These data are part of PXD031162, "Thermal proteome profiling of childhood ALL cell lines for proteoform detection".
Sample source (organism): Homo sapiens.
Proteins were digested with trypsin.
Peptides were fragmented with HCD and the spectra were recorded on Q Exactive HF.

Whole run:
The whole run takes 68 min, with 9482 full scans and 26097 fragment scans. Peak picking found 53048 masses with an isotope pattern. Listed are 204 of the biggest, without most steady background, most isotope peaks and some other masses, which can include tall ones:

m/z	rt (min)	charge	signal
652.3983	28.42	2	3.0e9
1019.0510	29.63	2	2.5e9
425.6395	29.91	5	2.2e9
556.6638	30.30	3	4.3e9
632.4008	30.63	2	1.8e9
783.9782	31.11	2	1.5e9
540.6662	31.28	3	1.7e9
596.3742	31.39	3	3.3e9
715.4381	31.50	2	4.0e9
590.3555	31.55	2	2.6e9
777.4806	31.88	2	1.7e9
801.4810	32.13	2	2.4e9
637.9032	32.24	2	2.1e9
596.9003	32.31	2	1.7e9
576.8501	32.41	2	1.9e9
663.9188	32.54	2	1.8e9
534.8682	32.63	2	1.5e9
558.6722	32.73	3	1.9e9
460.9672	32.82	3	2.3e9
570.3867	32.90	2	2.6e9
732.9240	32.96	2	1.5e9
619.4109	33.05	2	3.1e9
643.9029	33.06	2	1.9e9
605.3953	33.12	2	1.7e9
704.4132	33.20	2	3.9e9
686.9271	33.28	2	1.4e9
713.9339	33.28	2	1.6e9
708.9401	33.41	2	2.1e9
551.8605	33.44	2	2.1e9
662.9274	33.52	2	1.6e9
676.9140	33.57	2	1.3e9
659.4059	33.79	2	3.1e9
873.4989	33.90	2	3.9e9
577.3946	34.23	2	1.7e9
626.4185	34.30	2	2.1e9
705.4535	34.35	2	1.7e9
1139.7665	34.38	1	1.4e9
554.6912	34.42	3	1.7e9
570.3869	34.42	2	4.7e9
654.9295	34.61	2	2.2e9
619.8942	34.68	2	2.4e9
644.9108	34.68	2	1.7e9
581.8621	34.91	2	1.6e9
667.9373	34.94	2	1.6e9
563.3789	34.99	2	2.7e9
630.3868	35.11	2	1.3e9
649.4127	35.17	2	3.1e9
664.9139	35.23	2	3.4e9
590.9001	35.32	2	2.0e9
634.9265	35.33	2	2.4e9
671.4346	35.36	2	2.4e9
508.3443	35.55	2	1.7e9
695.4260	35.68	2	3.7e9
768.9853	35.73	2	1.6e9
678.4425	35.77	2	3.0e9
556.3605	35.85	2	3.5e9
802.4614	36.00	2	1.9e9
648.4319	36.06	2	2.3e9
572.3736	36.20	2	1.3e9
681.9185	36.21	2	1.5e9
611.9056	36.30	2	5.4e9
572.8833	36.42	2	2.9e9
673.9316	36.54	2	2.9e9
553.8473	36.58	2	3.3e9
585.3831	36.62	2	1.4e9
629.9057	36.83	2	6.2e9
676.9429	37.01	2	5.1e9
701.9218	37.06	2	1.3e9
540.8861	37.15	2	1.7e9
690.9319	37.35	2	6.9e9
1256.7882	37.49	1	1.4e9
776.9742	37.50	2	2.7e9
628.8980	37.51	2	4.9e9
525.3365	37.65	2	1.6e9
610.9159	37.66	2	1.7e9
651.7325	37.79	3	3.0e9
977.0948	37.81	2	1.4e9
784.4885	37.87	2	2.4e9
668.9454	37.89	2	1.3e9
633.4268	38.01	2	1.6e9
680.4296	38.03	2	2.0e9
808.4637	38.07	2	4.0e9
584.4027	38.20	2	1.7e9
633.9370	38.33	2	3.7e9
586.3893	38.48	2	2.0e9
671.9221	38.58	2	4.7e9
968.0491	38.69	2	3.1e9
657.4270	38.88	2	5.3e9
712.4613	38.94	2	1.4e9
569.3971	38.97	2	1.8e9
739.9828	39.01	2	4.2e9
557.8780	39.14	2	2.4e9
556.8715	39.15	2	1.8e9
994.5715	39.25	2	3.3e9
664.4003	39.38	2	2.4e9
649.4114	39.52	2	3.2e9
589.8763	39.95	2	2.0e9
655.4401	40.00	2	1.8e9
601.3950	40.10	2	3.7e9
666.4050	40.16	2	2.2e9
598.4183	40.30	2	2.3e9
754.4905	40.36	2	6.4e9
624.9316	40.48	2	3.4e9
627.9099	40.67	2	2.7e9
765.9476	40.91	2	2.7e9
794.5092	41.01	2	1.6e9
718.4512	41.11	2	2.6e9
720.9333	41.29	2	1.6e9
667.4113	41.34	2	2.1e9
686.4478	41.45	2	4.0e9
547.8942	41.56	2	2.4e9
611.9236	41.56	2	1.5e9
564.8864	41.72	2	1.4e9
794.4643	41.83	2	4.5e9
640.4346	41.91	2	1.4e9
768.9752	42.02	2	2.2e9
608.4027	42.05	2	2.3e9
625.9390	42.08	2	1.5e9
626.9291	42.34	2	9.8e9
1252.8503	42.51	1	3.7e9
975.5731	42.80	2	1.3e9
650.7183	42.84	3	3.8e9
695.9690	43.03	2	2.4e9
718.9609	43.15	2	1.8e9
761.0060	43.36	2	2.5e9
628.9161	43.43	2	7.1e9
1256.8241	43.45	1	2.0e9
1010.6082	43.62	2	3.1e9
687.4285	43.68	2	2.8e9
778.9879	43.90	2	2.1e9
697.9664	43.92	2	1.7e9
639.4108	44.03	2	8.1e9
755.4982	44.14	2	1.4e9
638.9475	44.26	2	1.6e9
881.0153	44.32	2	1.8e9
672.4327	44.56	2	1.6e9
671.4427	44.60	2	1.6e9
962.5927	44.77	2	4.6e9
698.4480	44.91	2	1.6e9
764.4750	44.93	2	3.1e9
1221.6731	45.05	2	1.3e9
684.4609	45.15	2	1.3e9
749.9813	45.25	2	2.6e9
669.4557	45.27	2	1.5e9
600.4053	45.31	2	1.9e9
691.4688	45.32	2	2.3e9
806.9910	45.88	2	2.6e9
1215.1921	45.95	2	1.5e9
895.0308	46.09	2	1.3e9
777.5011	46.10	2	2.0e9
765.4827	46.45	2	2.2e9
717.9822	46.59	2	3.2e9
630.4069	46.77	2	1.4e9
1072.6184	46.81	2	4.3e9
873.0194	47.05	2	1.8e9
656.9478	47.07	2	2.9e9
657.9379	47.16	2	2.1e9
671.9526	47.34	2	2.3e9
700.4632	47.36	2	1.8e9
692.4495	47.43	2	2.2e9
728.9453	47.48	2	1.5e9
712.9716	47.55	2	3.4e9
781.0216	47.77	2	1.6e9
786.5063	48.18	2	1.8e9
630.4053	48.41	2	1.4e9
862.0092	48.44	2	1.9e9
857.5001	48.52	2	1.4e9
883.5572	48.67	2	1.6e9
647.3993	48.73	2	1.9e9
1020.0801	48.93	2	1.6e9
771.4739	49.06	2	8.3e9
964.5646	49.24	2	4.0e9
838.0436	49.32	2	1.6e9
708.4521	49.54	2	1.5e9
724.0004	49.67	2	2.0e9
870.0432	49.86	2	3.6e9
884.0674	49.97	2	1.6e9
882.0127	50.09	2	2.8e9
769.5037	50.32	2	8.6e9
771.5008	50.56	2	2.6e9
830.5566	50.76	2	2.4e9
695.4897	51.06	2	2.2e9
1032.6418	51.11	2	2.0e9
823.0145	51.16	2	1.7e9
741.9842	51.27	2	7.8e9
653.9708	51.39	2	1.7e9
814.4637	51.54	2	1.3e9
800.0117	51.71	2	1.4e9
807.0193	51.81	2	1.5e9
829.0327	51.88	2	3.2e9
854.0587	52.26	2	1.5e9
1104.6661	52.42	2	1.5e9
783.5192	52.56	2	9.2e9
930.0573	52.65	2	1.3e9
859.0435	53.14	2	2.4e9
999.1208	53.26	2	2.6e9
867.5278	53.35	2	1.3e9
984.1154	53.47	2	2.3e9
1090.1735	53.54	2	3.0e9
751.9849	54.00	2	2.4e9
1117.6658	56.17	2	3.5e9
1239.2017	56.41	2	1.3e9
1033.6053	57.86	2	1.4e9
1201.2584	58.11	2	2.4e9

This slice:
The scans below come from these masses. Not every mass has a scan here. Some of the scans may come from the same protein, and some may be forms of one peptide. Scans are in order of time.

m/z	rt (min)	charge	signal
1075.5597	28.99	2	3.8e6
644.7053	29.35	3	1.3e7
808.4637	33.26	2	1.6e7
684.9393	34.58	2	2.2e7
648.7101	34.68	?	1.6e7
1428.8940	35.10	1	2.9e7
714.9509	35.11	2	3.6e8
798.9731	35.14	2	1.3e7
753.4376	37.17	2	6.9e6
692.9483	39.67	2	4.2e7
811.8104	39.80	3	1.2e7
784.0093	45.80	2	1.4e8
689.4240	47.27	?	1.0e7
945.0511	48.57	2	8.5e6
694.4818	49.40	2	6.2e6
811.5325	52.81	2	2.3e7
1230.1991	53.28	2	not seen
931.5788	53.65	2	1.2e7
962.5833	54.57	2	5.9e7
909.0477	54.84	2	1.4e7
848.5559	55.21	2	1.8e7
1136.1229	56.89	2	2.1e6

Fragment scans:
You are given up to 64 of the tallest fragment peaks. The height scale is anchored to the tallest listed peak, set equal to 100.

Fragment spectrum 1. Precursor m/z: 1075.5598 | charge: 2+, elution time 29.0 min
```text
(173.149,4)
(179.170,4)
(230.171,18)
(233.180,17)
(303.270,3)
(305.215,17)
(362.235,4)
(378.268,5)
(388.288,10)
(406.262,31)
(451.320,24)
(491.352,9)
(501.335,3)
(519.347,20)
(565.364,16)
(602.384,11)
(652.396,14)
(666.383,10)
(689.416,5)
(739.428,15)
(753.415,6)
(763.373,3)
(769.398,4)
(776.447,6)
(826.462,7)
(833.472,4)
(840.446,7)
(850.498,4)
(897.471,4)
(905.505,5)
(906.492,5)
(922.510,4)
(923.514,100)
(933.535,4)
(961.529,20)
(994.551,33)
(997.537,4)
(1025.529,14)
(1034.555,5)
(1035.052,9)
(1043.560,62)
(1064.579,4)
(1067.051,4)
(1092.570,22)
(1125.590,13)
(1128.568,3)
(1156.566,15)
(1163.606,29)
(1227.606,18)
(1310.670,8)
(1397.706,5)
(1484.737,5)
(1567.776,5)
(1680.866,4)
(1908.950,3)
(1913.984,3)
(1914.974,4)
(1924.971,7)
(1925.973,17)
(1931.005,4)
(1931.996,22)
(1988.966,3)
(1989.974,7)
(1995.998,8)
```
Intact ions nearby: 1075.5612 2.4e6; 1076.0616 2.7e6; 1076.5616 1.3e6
Sequences that fit:
#1 [TMTpro]-TLM[Oxidation]SSGQMAPSSSNK[TMTpro] - very strong
From: Proteasome adapter and scaffold protein ECM29 (ECPAS, Q5VYK3)
Assigned peaks: {"451.32": "y1", "565.36": "y2", "652.40": "y3", "739.43": "y4", "826.46": "y5", "923.51": "y6", "994.55": "y7", "1125.59": "y8", "1310.67": "y10", "1397.71": "y11", "1484.74": "y12", "406.26": "b1", "519.35": "b2", "666.38": "b3", "753.42": "b4", "840.45": "b5", "897.47": "b6", "1025.53": "b7", "1156.57": "b8", "1227.61": "b9", "905.51": "y6-H2O", "906.49": "y6-NH3", "1567.78": "y13-CH4SO", "1680.87": "y14-CH4SO", "501.34": "b2-H2O", "602.38": "b3-CH4SO", "689.42": "b4-CH4SO", "776.45": "b5-CH4SO", "833.47": "b6-CH4SO", "961.53": "b7-CH4SO", "1092.57": "b8-CH4SO", "1163.61": "b9-CH4SO", "378.27": "a1", "491.35": "a2", "997.54": "a7", "1128.57": "a8", "1043.56": "precursor-CH4SO++", "1067.05": "precursor-NH3++", "305.22": "tag ion"}

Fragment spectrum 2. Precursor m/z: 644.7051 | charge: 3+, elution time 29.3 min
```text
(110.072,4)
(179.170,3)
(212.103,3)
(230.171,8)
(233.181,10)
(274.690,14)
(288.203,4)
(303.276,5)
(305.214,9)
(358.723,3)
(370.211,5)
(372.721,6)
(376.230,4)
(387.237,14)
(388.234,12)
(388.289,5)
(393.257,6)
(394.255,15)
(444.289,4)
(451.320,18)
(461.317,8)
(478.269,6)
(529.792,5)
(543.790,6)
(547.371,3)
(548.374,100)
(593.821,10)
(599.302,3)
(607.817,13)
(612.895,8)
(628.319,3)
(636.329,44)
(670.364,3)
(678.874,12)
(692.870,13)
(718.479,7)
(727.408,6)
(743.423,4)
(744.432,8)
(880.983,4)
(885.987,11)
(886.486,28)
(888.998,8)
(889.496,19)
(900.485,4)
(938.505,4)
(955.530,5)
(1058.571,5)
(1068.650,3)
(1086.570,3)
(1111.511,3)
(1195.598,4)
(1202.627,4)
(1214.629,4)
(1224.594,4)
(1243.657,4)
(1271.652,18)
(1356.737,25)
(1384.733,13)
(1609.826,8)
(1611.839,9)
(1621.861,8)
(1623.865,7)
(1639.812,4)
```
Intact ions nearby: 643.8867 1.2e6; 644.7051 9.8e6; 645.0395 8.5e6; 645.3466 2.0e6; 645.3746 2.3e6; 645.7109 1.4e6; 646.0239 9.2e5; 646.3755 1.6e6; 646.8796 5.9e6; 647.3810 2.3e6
Sequences that fit:
#1 [TMTpro]-RPGEPNMQGIPK[TMTpro] - very strong
From: Integrator complex subunit 6 (INTS6, Q9UL03)
Assigned peaks: {"451.32": "y1", "548.37": "y2", "274.69": "y2++", "718.48": "y4", "461.32": "b1", "744.43": "b4", "372.72": "b4++", "955.53": "b6", "478.27": "b6++", "1086.57": "b7", "543.79": "b7++", "1214.63": "b8", "607.82": "b8++", "1271.65": "b9", "636.33": "b9++", "1384.73": "b10", "692.87": "b10++", "1356.74": "y10-H2O", "678.87": "y10-H2O++", "727.41": "b4-NH3", "938.51": "b6-NH3", "599.30": "b8-NH3++", "1058.57": "a7", "1243.66": "a9", "212.10": "int PN", "305.21": "tag ion"}

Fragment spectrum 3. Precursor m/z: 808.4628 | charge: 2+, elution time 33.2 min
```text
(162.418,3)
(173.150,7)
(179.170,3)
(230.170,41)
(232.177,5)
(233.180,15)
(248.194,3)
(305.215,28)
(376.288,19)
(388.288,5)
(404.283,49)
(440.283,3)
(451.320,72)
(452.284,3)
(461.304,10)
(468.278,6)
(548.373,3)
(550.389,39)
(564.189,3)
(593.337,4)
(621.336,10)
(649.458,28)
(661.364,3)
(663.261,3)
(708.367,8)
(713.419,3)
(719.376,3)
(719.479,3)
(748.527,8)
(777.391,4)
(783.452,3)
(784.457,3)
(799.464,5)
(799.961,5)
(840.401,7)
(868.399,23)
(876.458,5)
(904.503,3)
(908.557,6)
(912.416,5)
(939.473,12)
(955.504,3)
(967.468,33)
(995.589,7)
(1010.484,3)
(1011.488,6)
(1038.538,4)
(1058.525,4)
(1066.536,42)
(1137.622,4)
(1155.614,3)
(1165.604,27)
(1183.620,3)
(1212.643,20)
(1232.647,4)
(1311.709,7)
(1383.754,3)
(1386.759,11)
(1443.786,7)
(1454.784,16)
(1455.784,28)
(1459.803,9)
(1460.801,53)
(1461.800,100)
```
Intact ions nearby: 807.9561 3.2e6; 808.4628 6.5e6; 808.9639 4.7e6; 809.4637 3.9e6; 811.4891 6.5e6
Sequences that fit:
#1 [TMTpro]-VGC[Carbamidomethyl]SC[Carbamidomethyl]VVVK[TMTpro] - very strong
From: Small ribosomal subunit protein eS12 (RPS12, P25398)
Assigned peaks: {"451.32": "y1", "550.39": "y2", "649.46": "y3", "748.53": "y4", "908.56": "y5", "995.59": "y6", "1155.61": "y7", "1212.64": "y8", "404.28": "b1", "461.30": "b2", "621.34": "b3", "708.37": "b4", "868.40": "b5", "967.47": "b6", "1066.54": "b7", "1165.60": "b8", "376.29": "a1", "593.34": "a3", "840.40": "a5", "939.47": "a6", "1038.54": "a7", "799.46": "precursor-H2O++", "305.22": "tag ion", "799.96": "precursor-H2O++ 13C"}

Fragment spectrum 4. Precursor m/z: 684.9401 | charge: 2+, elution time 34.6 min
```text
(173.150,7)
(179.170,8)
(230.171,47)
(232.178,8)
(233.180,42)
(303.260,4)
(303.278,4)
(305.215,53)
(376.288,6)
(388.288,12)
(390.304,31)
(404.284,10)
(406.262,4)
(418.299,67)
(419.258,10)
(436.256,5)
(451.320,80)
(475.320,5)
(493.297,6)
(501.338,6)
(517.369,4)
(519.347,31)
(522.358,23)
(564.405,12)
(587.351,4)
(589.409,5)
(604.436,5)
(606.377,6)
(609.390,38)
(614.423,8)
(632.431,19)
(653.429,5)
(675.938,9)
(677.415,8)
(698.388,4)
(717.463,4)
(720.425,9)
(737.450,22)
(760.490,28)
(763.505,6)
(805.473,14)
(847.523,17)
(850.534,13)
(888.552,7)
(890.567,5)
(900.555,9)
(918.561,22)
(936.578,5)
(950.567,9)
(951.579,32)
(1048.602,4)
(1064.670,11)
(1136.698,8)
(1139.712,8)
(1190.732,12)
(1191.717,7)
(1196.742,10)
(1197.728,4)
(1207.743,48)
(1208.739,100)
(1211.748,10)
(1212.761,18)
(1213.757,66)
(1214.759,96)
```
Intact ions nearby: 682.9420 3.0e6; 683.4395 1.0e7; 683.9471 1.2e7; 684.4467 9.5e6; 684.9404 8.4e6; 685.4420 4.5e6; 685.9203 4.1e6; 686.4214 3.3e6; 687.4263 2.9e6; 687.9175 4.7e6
Sequences that fit:
#1 [TMTpro]-LTLQSAK[TMTpro] - strong
From: Merlin (NF2, P35240)
Assigned peaks: {"451.32": "y1", "522.36": "y2", "609.39": "y3", "737.45": "y4", "850.53": "y5", "951.58": "y6", "418.30": "b1", "519.35": "b2", "632.43": "b3", "760.49": "b4", "847.52": "b5", "918.56": "b6", "720.43": "y4-NH3", "501.34": "b2-H2O", "614.42": "b3-H2O", "900.56": "b6-H2O", "390.30": "a1", "604.44": "a3", "890.57": "a6", "675.94": "precursor-H2O++", "305.22": "tag ion"}

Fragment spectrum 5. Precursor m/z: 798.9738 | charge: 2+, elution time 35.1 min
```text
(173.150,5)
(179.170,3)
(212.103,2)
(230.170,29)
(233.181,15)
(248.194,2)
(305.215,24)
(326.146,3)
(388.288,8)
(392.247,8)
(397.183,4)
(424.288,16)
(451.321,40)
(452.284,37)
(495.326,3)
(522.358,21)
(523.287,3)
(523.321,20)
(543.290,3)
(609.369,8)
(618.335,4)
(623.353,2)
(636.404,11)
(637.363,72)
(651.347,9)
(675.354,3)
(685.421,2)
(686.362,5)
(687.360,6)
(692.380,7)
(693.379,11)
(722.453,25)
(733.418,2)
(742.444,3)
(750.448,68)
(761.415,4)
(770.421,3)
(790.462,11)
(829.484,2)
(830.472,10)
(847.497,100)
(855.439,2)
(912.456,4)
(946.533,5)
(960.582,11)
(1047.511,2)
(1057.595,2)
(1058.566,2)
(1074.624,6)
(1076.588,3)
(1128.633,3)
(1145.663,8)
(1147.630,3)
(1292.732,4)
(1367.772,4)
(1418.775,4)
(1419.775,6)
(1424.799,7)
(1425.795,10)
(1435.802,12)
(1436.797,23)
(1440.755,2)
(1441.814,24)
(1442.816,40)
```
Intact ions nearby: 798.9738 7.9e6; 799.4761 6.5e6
Sequences that fit:
#1 [TMTpro]-FANLPNNAK[TMTpro] - very strong
From: Tether containing UBX domain for GLUT4 (ASPSCR1, Q9BZE9)
Assigned peaks: {"451.32": "y1", "522.36": "y2", "636.40": "y3", "960.58": "y6", "1074.62": "y7", "1145.66": "y8", "452.28": "b1", "523.32": "b2", "637.36": "b3", "750.45": "b4", "847.50": "b5", "733.42": "b4-NH3", "829.48": "b5-H2O", "830.47": "b5-NH3", "1058.57": "b7-NH3", "424.29": "a1", "495.33": "a2", "609.37": "a3", "722.45": "a4", "790.46": "precursor-NH3++", "212.10": "int PN", "326.15": "int PNN", "397.18": "int PNNA", "305.22": "tag ion"}

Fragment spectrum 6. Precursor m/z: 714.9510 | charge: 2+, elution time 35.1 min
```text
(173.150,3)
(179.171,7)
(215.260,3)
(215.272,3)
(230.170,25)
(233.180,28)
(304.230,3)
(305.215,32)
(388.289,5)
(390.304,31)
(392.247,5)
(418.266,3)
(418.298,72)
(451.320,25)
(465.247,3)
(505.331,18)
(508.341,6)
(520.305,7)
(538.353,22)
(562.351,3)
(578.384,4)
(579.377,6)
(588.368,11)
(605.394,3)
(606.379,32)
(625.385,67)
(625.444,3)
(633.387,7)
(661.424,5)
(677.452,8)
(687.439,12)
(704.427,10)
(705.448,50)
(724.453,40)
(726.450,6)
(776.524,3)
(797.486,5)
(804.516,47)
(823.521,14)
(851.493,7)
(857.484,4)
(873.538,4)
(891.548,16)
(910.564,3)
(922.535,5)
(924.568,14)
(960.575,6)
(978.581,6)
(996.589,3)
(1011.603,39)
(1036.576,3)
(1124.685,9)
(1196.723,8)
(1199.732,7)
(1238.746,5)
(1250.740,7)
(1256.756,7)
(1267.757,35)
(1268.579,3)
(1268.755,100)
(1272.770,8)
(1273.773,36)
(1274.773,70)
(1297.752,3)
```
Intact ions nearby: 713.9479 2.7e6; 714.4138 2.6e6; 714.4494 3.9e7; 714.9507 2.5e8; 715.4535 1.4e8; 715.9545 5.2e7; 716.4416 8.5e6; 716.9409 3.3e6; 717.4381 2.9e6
Sequences that fit:
#1 [TMTpro]-ISTVVSSK[TMTpro] - very strong
From: Signal recognition particle 14 kDa protein (SRP14, P37108)
Assigned peaks: {"451.32": "y1", "538.35": "y2", "625.39": "y3", "724.45": "y4", "823.52": "y5", "924.57": "y6", "1011.60": "y7", "418.30": "b1", "505.33": "b2", "606.38": "b3", "705.45": "b4", "804.52": "b5", "891.55": "b6", "978.58": "b7", "588.37": "b3-H2O", "687.44": "b4-H2O", "873.54": "b6-H2O", "960.58": "b7-H2O", "390.30": "a1", "578.38": "a3", "677.45": "a4", "776.52": "a5", "305.22": "tag ion"}

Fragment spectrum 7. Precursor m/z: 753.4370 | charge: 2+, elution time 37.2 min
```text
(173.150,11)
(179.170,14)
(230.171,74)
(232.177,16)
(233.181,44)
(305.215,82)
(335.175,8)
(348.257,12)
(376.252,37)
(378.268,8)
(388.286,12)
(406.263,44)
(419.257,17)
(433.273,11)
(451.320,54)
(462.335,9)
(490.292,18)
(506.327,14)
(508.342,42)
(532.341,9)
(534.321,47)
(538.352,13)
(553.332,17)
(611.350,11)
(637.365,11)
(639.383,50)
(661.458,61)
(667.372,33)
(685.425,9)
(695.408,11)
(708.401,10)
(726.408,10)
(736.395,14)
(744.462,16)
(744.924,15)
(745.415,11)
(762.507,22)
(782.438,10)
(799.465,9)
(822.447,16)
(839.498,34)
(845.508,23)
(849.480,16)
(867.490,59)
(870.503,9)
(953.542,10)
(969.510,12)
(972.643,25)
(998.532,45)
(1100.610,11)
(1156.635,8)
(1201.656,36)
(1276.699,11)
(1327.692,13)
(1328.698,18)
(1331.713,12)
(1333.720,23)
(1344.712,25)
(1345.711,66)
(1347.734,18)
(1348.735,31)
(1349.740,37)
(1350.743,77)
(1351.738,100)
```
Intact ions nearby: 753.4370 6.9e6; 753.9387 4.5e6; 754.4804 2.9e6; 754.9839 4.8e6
Sequences that fit:
#1 [TMTpro]-NLYSLC[Carbamidomethyl]K[TMTpro] - moderate
From: Serine/threonine-protein kinase Nek7 (NEK7, Q8TDX7), if the peptide is right
Assigned peaks: {"451.32": "y1", "611.35": "y2", "419.26": "b1", "532.34": "b2", "695.41": "b3", "782.44": "b4", "744.92": "precursor-NH3++", "305.22": "tag ion"}

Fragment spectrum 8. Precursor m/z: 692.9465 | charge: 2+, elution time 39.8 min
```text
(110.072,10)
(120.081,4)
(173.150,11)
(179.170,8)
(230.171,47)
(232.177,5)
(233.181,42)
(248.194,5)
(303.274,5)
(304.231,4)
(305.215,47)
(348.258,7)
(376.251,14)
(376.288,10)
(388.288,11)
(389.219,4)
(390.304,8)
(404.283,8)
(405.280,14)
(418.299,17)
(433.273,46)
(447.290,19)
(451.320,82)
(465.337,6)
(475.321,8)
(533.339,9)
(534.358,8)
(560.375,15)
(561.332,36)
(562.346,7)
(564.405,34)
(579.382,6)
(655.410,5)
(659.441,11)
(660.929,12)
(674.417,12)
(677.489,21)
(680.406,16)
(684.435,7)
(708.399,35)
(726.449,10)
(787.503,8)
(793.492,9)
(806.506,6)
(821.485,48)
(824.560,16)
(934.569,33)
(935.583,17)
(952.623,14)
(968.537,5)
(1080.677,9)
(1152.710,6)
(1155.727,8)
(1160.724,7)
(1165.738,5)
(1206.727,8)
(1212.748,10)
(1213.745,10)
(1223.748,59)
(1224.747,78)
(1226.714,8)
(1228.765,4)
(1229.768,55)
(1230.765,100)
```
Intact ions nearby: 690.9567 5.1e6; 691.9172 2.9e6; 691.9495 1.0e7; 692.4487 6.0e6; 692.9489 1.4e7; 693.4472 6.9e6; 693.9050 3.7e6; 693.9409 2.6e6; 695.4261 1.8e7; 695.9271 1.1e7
Sequences that fit:
#1 [TMTpro]-AAIVFQK[TMTpro] - weak
#2 [TMTpro]-AALVFQK[TMTpro] - weak
From: Unconventional myosin-X (MYO10, Q9HD67) (or a close relative)
Assigned peaks, assuming the first: {"451.32": "y1", "579.38": "y2", "726.45": "y3", "376.25": "b1", "447.29": "b2", "560.38": "b3", "659.44": "b4", "806.51": "b5", "934.57": "b6", "562.35": "y2-NH3", "348.26": "a1", "684.44": "precursor-NH3++", "120.08": "immonium F", "305.22": "tag ion"}

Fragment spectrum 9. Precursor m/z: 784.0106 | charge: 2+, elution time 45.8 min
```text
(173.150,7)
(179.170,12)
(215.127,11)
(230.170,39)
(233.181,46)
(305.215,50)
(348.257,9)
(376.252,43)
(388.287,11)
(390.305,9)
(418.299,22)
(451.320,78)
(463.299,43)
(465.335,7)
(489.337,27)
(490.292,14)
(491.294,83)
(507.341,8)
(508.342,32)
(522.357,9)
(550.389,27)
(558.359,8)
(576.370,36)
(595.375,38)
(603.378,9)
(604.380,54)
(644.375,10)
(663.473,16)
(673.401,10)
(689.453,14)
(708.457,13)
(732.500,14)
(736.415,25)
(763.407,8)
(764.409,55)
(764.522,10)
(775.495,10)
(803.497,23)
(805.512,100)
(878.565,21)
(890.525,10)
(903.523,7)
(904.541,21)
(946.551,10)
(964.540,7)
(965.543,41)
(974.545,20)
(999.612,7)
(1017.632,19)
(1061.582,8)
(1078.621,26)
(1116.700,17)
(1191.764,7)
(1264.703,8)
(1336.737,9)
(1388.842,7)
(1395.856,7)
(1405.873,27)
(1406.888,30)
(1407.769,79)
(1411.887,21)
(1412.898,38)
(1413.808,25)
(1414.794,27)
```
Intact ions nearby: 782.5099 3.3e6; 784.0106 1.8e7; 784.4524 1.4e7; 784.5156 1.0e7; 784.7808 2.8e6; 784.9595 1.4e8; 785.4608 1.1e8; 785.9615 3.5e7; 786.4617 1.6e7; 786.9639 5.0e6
Sequences that fit:
#1 [TMTpro]-ALSINTLVK[TMTpro] - very strong
From: Proteasome adapter and scaffold protein ECM29 (ECPAS, Q5VYK3)
Assigned peaks: {"451.32": "y1", "550.39": "y2", "663.47": "y3", "764.52": "y4", "878.57": "y5", "1191.76": "y8", "376.25": "b1", "489.34": "b2", "576.37": "b3", "689.45": "b4", "803.50": "b5", "904.54": "b6", "1017.63": "b7", "1116.70": "b8", "558.36": "b3-H2O", "999.61": "b7-H2O", "348.26": "a1", "775.50": "precursor-NH3++", "305.22": "tag ion"}

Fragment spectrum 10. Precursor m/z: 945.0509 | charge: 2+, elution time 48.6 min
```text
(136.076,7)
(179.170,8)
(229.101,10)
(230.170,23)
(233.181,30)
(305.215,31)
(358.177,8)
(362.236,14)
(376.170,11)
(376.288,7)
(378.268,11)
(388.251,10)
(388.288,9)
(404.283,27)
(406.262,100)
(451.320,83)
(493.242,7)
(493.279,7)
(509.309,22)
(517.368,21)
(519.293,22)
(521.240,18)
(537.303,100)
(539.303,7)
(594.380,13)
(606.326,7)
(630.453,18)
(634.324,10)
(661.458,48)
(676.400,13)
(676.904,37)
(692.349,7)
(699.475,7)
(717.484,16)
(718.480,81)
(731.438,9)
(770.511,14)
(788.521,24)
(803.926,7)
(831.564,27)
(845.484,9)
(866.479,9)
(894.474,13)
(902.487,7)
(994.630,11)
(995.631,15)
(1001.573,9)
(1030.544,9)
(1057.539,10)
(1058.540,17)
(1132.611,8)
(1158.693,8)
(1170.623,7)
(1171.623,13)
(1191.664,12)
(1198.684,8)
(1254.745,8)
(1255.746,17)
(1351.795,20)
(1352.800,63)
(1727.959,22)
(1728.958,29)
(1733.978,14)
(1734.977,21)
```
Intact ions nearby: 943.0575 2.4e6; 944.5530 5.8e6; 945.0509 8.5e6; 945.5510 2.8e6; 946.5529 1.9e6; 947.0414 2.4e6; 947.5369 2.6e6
Sequences that fit:
#1 [TMTpro]-TMPPYYLGPLK[TMTpro] as its M+1 isotope - very strong
From: Integrator complex subunit 6 (INTS6, Q9UL03)
Assigned peaks: {"451.32": "y1", "661.46": "y3", "718.48": "y4", "831.56": "y5", "994.63": "y6", "1254.75": "y8", "1351.80": "y9", "676.40": "y9++", "406.26": "b1", "537.30": "b2", "894.47": "b5", "1057.54": "b6", "1170.62": "b7", "519.29": "b2-H2O", "378.27": "a1", "509.31": "a2", "866.48": "a5", "229.10": "int MP", "358.18": "int PPY", "521.24": "int PPYY", "634.32": "int PPYYL", "136.08": "immonium Y", "305.22": "tag ion", "676.90": "y9++ 13C", "995.63": "y6 13C", "1058.54": "b6 13C", "1171.62": "b7 13C", "1255.75": "y8 13C", "1352.80": "y9 13C"}

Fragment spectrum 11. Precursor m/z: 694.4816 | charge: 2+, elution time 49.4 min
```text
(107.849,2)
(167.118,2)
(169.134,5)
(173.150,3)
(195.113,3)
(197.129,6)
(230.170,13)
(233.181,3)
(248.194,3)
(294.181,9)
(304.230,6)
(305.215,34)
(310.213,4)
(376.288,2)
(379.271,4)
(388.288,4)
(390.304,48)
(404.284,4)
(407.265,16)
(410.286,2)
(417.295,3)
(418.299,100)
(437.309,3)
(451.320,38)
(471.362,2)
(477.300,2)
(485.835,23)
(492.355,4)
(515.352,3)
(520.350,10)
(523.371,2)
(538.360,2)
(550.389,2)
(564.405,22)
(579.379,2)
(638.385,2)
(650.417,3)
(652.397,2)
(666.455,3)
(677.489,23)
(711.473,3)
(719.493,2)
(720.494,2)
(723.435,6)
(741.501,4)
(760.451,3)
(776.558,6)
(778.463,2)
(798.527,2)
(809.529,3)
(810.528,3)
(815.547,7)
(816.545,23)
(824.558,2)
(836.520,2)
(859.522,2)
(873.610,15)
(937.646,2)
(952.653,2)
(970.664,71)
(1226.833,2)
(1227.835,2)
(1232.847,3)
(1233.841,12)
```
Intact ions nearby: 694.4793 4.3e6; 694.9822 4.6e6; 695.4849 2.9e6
Sequences that fit:
#1 [TMTpro]-LPPVLLK[TMTpro] - strong
From: Proteasome adapter and scaffold protein ECM29 (ECPAS, Q5VYK3) (or a close relative)
Assigned peaks: {"451.32": "y1", "564.41": "y2", "677.49": "y3", "776.56": "y4", "873.61": "y5", "437.31": "y5++", "970.66": "y6", "485.84": "y6++", "418.30": "b1", "515.35": "b2", "711.47": "b4", "824.56": "b5", "937.65": "b6", "390.30": "a1", "167.12": "int PP-CO", "169.13": "int PV-CO", "195.11": "int PP", "197.13": "int PV", "294.18": "int PPV", "310.21": "int PVL", "407.27": "int PPVL", "520.35": "int PPVLL", "305.22": "tag ion"}

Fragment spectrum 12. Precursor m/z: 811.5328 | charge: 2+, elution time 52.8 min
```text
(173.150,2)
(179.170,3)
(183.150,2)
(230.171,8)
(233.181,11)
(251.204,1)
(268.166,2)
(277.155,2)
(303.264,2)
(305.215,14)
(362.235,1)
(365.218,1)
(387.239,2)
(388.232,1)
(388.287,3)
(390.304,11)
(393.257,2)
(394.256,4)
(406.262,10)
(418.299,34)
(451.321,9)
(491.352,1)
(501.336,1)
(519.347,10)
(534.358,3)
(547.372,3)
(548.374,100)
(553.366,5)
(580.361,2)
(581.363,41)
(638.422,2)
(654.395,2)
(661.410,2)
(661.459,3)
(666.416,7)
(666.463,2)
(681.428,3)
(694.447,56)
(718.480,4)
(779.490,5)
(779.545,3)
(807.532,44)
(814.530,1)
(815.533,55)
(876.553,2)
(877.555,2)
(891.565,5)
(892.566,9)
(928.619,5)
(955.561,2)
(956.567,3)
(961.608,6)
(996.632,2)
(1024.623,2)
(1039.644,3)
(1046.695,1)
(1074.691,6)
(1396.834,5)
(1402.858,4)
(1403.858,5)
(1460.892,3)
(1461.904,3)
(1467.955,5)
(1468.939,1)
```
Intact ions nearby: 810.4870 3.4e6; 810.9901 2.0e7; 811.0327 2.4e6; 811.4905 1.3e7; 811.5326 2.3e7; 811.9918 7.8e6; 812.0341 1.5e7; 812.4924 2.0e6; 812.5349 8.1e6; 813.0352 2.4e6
Sequences that fit:
#1 [TMTpro]-LYIIPGIPK[TMTpro] - very strong
From: m7GpppN-mRNA hydrolase (DCP2, Q8IU60)
Assigned peaks: {"451.32": "y1", "548.37": "y2", "661.46": "y3", "718.48": "y4", "815.53": "y5", "928.62": "y6", "418.30": "b1", "581.36": "b2", "694.45": "b3", "807.53": "b4", "961.61": "b6", "1074.69": "b7", "390.30": "a1", "553.37": "a2", "1046.70": "a7", "268.17": "int IPG", "277.16": "int YI", "365.22": "int PGIP", "305.22": "tag ion"}

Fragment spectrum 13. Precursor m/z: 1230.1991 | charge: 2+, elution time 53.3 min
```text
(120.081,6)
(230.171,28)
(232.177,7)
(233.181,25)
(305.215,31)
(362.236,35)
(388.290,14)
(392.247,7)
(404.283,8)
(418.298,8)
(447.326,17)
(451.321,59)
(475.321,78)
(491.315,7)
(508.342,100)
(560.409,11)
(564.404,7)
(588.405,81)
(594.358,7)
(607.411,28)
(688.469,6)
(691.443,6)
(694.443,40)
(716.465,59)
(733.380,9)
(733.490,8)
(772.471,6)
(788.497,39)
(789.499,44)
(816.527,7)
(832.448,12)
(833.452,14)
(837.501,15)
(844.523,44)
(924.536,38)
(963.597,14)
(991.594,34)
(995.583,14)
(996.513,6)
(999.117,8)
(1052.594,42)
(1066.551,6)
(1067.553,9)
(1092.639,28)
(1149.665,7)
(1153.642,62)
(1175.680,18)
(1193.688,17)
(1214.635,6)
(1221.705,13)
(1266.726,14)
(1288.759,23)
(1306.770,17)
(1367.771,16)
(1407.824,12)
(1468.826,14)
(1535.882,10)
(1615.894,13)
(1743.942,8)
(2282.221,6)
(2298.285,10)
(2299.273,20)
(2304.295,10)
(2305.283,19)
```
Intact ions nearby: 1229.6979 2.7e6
Sequences that fit:
#1 [TMTpro]-GLIQQFTTITGASE[Methyl]SVGK[TMTpro] - strong
From: UBX domain-containing protein 7 (UBXN7, O94888)
Assigned peaks: {"451.32": "y1", "508.34": "y2", "607.41": "y3", "694.44": "y4", "837.50": "y5", "924.54": "y6", "1052.59": "y8", "1153.64": "y9", "1266.73": "y10", "1367.77": "y11", "1468.83": "y12", "1615.89": "y13", "1743.94": "y14", "362.24": "b1", "475.32": "b2", "588.41": "b3", "716.47": "b4", "844.52": "b5", "991.59": "b6", "1092.64": "b7", "1193.69": "b8", "1306.77": "b9", "1407.82": "b10", "1535.88": "b12", "491.32": "y2-NH3", "1175.68": "b8-H2O", "1288.76": "b9-H2O", "447.33": "a2", "560.41": "a3", "688.47": "a4", "816.53": "a5", "963.60": "a6", "120.08": "immonium F", "305.22": "tag ion"}

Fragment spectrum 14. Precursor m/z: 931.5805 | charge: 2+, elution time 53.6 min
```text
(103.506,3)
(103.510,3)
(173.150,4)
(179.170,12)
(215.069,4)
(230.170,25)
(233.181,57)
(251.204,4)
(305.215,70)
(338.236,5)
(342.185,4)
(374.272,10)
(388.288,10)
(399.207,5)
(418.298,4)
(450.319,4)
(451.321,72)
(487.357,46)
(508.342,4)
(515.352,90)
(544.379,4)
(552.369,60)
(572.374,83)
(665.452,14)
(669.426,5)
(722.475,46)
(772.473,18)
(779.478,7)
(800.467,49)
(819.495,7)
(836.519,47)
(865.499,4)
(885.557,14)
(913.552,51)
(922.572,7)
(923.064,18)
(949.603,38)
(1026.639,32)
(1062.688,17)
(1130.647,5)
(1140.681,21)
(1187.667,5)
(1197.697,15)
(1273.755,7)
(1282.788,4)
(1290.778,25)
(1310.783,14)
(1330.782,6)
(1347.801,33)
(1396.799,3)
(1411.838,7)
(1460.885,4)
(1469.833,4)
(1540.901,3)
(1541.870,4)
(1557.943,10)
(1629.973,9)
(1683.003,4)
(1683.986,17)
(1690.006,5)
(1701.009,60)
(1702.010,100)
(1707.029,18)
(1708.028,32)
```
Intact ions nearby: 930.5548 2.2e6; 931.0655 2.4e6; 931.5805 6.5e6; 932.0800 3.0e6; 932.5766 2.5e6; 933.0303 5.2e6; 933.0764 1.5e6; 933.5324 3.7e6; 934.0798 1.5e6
Sequences that fit:
#1 [TMTpro]-PLGPMLLNGLTK[TMTpro] - very strong
From: Proteasome adapter and scaffold protein ECM29 (ECPAS, Q5VYK3)
Assigned peaks: {"451.32": "y1", "552.37": "y2", "665.45": "y3", "722.48": "y4", "836.52": "y5", "949.60": "y6", "1062.69": "y7", "1290.78": "y9", "1347.80": "y10", "1460.89": "y11", "515.35": "b2", "572.37": "b3", "669.43": "b4", "800.47": "b5", "913.55": "b6", "1026.64": "b7", "1140.68": "b8", "1197.70": "b9", "1310.78": "b10", "1411.84": "b11", "819.50": "y5-NH3", "1273.76": "y9-NH3", "1330.78": "y10-NH3", "374.27": "a1", "487.36": "a2", "544.38": "a3", "772.47": "a5", "885.56": "a6", "1282.79": "a10", "922.57": "precursor-H2O++", "923.06": "precursor-NH3++", "342.19": "int PML", "399.21": "int LGPM", "305.22": "tag ion"}

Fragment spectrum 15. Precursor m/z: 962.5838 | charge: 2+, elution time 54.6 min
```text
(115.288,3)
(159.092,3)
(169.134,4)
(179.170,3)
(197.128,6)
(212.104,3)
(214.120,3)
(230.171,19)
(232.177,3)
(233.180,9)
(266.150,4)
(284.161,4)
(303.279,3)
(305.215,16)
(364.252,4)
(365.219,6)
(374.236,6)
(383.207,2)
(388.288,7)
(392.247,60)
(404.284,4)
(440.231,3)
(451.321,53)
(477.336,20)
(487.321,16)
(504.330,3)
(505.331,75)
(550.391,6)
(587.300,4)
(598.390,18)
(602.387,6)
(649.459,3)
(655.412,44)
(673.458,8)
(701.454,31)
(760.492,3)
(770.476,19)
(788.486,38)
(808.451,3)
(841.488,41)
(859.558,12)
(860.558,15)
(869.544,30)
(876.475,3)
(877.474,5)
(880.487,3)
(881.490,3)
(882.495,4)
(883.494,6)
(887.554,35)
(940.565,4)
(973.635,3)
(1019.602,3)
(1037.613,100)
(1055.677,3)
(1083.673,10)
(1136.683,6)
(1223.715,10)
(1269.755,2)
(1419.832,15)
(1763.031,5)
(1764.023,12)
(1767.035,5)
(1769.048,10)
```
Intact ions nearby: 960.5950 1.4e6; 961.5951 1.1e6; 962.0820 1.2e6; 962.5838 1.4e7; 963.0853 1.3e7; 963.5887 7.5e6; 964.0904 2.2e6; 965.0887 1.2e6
Sequences that fit:
#1 [TMTpro]-SLPVSVPVWGFK[TMTpro] - very strong
From: Proline-rich AKT1 substrate 1 (AKT1S1, Q96B36)
Assigned peaks: {"451.32": "y1", "598.39": "y2", "655.41": "y3", "841.49": "y4", "940.57": "y5", "1037.61": "y6", "1136.68": "y7", "1223.72": "y8", "1419.83": "y10", "392.25": "b1", "505.33": "b2", "602.39": "b3", "701.45": "b4", "788.49": "b5", "887.55": "b6", "1083.67": "b8", "1269.76": "b9", "487.32": "b2-H2O", "770.48": "b5-H2O", "869.54": "b6-H2O", "364.25": "a1", "477.34": "a2", "673.46": "a4", "760.49": "a5", "859.56": "a6", "1055.68": "a8", "169.13": "int PV-CO", "197.13": "int PV", "266.15": "int PVS-H2O", "284.16": "int PVS", "383.21": "int PVW", "440.23": "int PVWG", "587.30": "int PVWGF", "159.09": "immonium W", "305.22": "tag ion"}

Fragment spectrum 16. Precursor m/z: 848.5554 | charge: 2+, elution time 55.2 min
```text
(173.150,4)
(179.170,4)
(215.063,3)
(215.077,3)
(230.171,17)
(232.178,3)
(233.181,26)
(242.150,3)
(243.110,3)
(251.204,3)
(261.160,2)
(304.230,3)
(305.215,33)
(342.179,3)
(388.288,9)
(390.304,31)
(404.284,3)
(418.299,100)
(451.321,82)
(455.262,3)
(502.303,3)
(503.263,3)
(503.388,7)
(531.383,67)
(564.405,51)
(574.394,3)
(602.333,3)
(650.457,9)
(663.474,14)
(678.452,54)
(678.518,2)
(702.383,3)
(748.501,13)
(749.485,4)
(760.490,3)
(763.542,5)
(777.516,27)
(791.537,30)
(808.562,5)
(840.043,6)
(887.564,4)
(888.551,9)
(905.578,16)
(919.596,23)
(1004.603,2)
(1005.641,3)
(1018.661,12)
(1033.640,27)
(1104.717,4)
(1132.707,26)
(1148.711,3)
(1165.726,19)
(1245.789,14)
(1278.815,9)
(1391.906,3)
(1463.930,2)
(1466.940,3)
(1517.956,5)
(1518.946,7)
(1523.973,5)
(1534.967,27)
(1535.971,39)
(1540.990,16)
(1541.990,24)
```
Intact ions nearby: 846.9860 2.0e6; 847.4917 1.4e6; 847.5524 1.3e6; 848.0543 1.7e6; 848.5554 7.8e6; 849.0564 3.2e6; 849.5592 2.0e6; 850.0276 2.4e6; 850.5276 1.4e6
Sequences that fit:
#1 [TMTpro]-LIFLQNVIK[TMTpro] - very strong
From: Integrator complex subunit 6 (INTS6, Q9UL03)
Assigned peaks: {"451.32": "y1", "564.41": "y2", "663.47": "y3", "777.52": "y4", "905.58": "y5", "1018.66": "y6", "1165.73": "y7", "1278.82": "y8", "418.30": "b1", "531.38": "b2", "678.45": "b3", "791.54": "b4", "919.60": "b5", "1033.64": "b6", "1132.71": "b7", "1245.79": "b8", "760.49": "y4-NH3", "888.55": "y5-NH3", "1148.71": "y7-NH3", "390.30": "a1", "503.39": "a2", "650.46": "a3", "763.54": "a4", "1005.64": "a6", "1104.72": "a7", "840.04": "precursor-NH3++", "242.15": "int LQ", "243.11": "int QN", "261.16": "int IF", "342.18": "int QNV", "455.26": "int LQNV", "502.30": "int IFLQ", "503.26": "int FLQN", "305.22": "tag ion"}

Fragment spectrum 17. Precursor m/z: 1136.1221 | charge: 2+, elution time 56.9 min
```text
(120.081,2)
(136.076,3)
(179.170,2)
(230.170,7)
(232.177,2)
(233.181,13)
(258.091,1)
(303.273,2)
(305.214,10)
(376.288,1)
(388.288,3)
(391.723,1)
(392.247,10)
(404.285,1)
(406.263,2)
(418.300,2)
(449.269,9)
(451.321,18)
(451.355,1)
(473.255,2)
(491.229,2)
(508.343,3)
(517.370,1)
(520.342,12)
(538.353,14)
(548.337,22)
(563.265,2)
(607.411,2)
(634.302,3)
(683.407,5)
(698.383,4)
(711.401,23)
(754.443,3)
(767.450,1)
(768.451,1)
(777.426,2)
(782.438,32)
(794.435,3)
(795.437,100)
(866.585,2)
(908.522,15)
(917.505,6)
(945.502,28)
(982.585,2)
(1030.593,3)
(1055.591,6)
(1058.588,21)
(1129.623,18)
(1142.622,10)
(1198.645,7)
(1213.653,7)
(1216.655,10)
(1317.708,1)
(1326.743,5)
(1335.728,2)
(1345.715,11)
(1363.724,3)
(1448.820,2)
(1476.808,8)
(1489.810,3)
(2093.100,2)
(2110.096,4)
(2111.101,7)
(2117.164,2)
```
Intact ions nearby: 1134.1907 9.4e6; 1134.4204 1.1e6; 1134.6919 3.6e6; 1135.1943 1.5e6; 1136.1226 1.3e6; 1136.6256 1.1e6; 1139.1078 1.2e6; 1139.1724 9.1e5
Sequences that fit:
#1 [TMTpro]-SGVYAYLASFLPC[Carbamidomethyl]SK[TMTpro] - very strong
From: Ubinuclein-1 (UBN1, Q9NPG3)
Assigned peaks: {"451.32": "y1", "538.35": "y2", "698.38": "y3", "795.44": "y4", "908.52": "y5", "1055.59": "y6", "1142.62": "y7", "1213.65": "y8", "1326.74": "y9", "1489.81": "y10", "392.25": "b1", "449.27": "b2", "548.34": "b3", "711.40": "b4", "782.44": "b5", "945.50": "b6", "1058.59": "b7", "1129.62": "b8", "1216.66": "b9", "1363.72": "b10", "1476.81": "b11", "777.43": "y4-H2O", "1198.65": "b9-H2O", "1345.72": "b10-H2O", "520.34": "a3", "683.41": "a4", "754.44": "a5", "917.51": "a6", "1030.59": "a7", "1335.73": "a10", "1448.82": "a11", "258.09": "int PC[Carbamidomethyl]", "120.08": "immonium F", "136.08": "immonium Y", "305.21": "tag ion"}

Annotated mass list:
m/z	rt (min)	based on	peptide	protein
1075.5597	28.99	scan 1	[TMTpro]-TLM[Oxidation]SSGQMAPSSSNK[TMTpro]	ECPAS
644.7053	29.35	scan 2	[TMTpro]-RPGEPNMQGIPK[TMTpro]	INTS6
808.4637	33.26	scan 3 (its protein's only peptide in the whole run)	[TMTpro]-VGC[Carbamidomethyl]SC[Carbamidomethyl]VVVK[TMTpro]	RPS12 (rests on one peptide)
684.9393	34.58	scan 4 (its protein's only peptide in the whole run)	[TMTpro]-LTLQSAK[TMTpro]	NF2 (rests on one peptide)
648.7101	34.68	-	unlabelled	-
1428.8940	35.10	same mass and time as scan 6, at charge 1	[TMTpro]-ISTVVSSK[TMTpro]	SRP14
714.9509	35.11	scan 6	[TMTpro]-ISTVVSSK[TMTpro]	SRP14
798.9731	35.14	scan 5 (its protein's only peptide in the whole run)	[TMTpro]-FANLPNNAK[TMTpro]	ASPSCR1 (rests on one peptide)
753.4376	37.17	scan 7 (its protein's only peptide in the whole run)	[TMTpro]-NLYSLC[Carbamidomethyl]K[TMTpro] (uncertain)	NEK7, if the peptide is right (rests on one peptide)
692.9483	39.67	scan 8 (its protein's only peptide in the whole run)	[TMTpro]-AAIVFQK[TMTpro] (I or L uncertain)	MYO10 (or a close relative) (rests on one peptide)
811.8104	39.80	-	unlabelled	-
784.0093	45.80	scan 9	[TMTpro]-ALSINTLVK[TMTpro]	ECPAS
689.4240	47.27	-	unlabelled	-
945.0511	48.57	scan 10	[TMTpro]-TMPPYYLGPLK[TMTpro] as its M+1 isotope	INTS6
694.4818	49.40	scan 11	[TMTpro]-LPPVLLK[TMTpro]	ECPAS (or a close relative)
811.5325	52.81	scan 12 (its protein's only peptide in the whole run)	[TMTpro]-LYIIPGIPK[TMTpro]	DCP2 (rests on one peptide)
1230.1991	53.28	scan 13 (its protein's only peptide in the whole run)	[TMTpro]-GLIQQFTTITGASE[Methyl]SVGK[TMTpro]	UBXN7 (rests on one peptide)
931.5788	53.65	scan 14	[TMTpro]-PLGPMLLNGLTK[TMTpro]	ECPAS
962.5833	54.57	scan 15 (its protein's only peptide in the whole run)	[TMTpro]-SLPVSVPVWGFK[TMTpro]	AKT1S1 (rests on one peptide)
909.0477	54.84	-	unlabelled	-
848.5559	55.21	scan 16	[TMTpro]-LIFLQNVIK[TMTpro]	INTS6
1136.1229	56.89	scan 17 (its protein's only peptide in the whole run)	[TMTpro]-SGVYAYLASFLPC[Carbamidomethyl]SK[TMTpro]	UBN1 (rests on one peptide)

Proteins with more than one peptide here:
- Scans 1, 9, 11 and 14: 4 peptides of Proteasome adapter and scaffold protein ECM29 (ECPAS, Q5VYK3). These scans cover residues 40-46, 393-404, 632-646 and 1272-1280 of its 1845 residues. 1 of the peptides could also come from a close relative.
- Scans 2, 10 and 16: 3 peptides of Integrator complex subunit 6 (INTS6, Q9UL03). These scans cover residues 418-428, 644-655 and 845-853 of its 887 residues.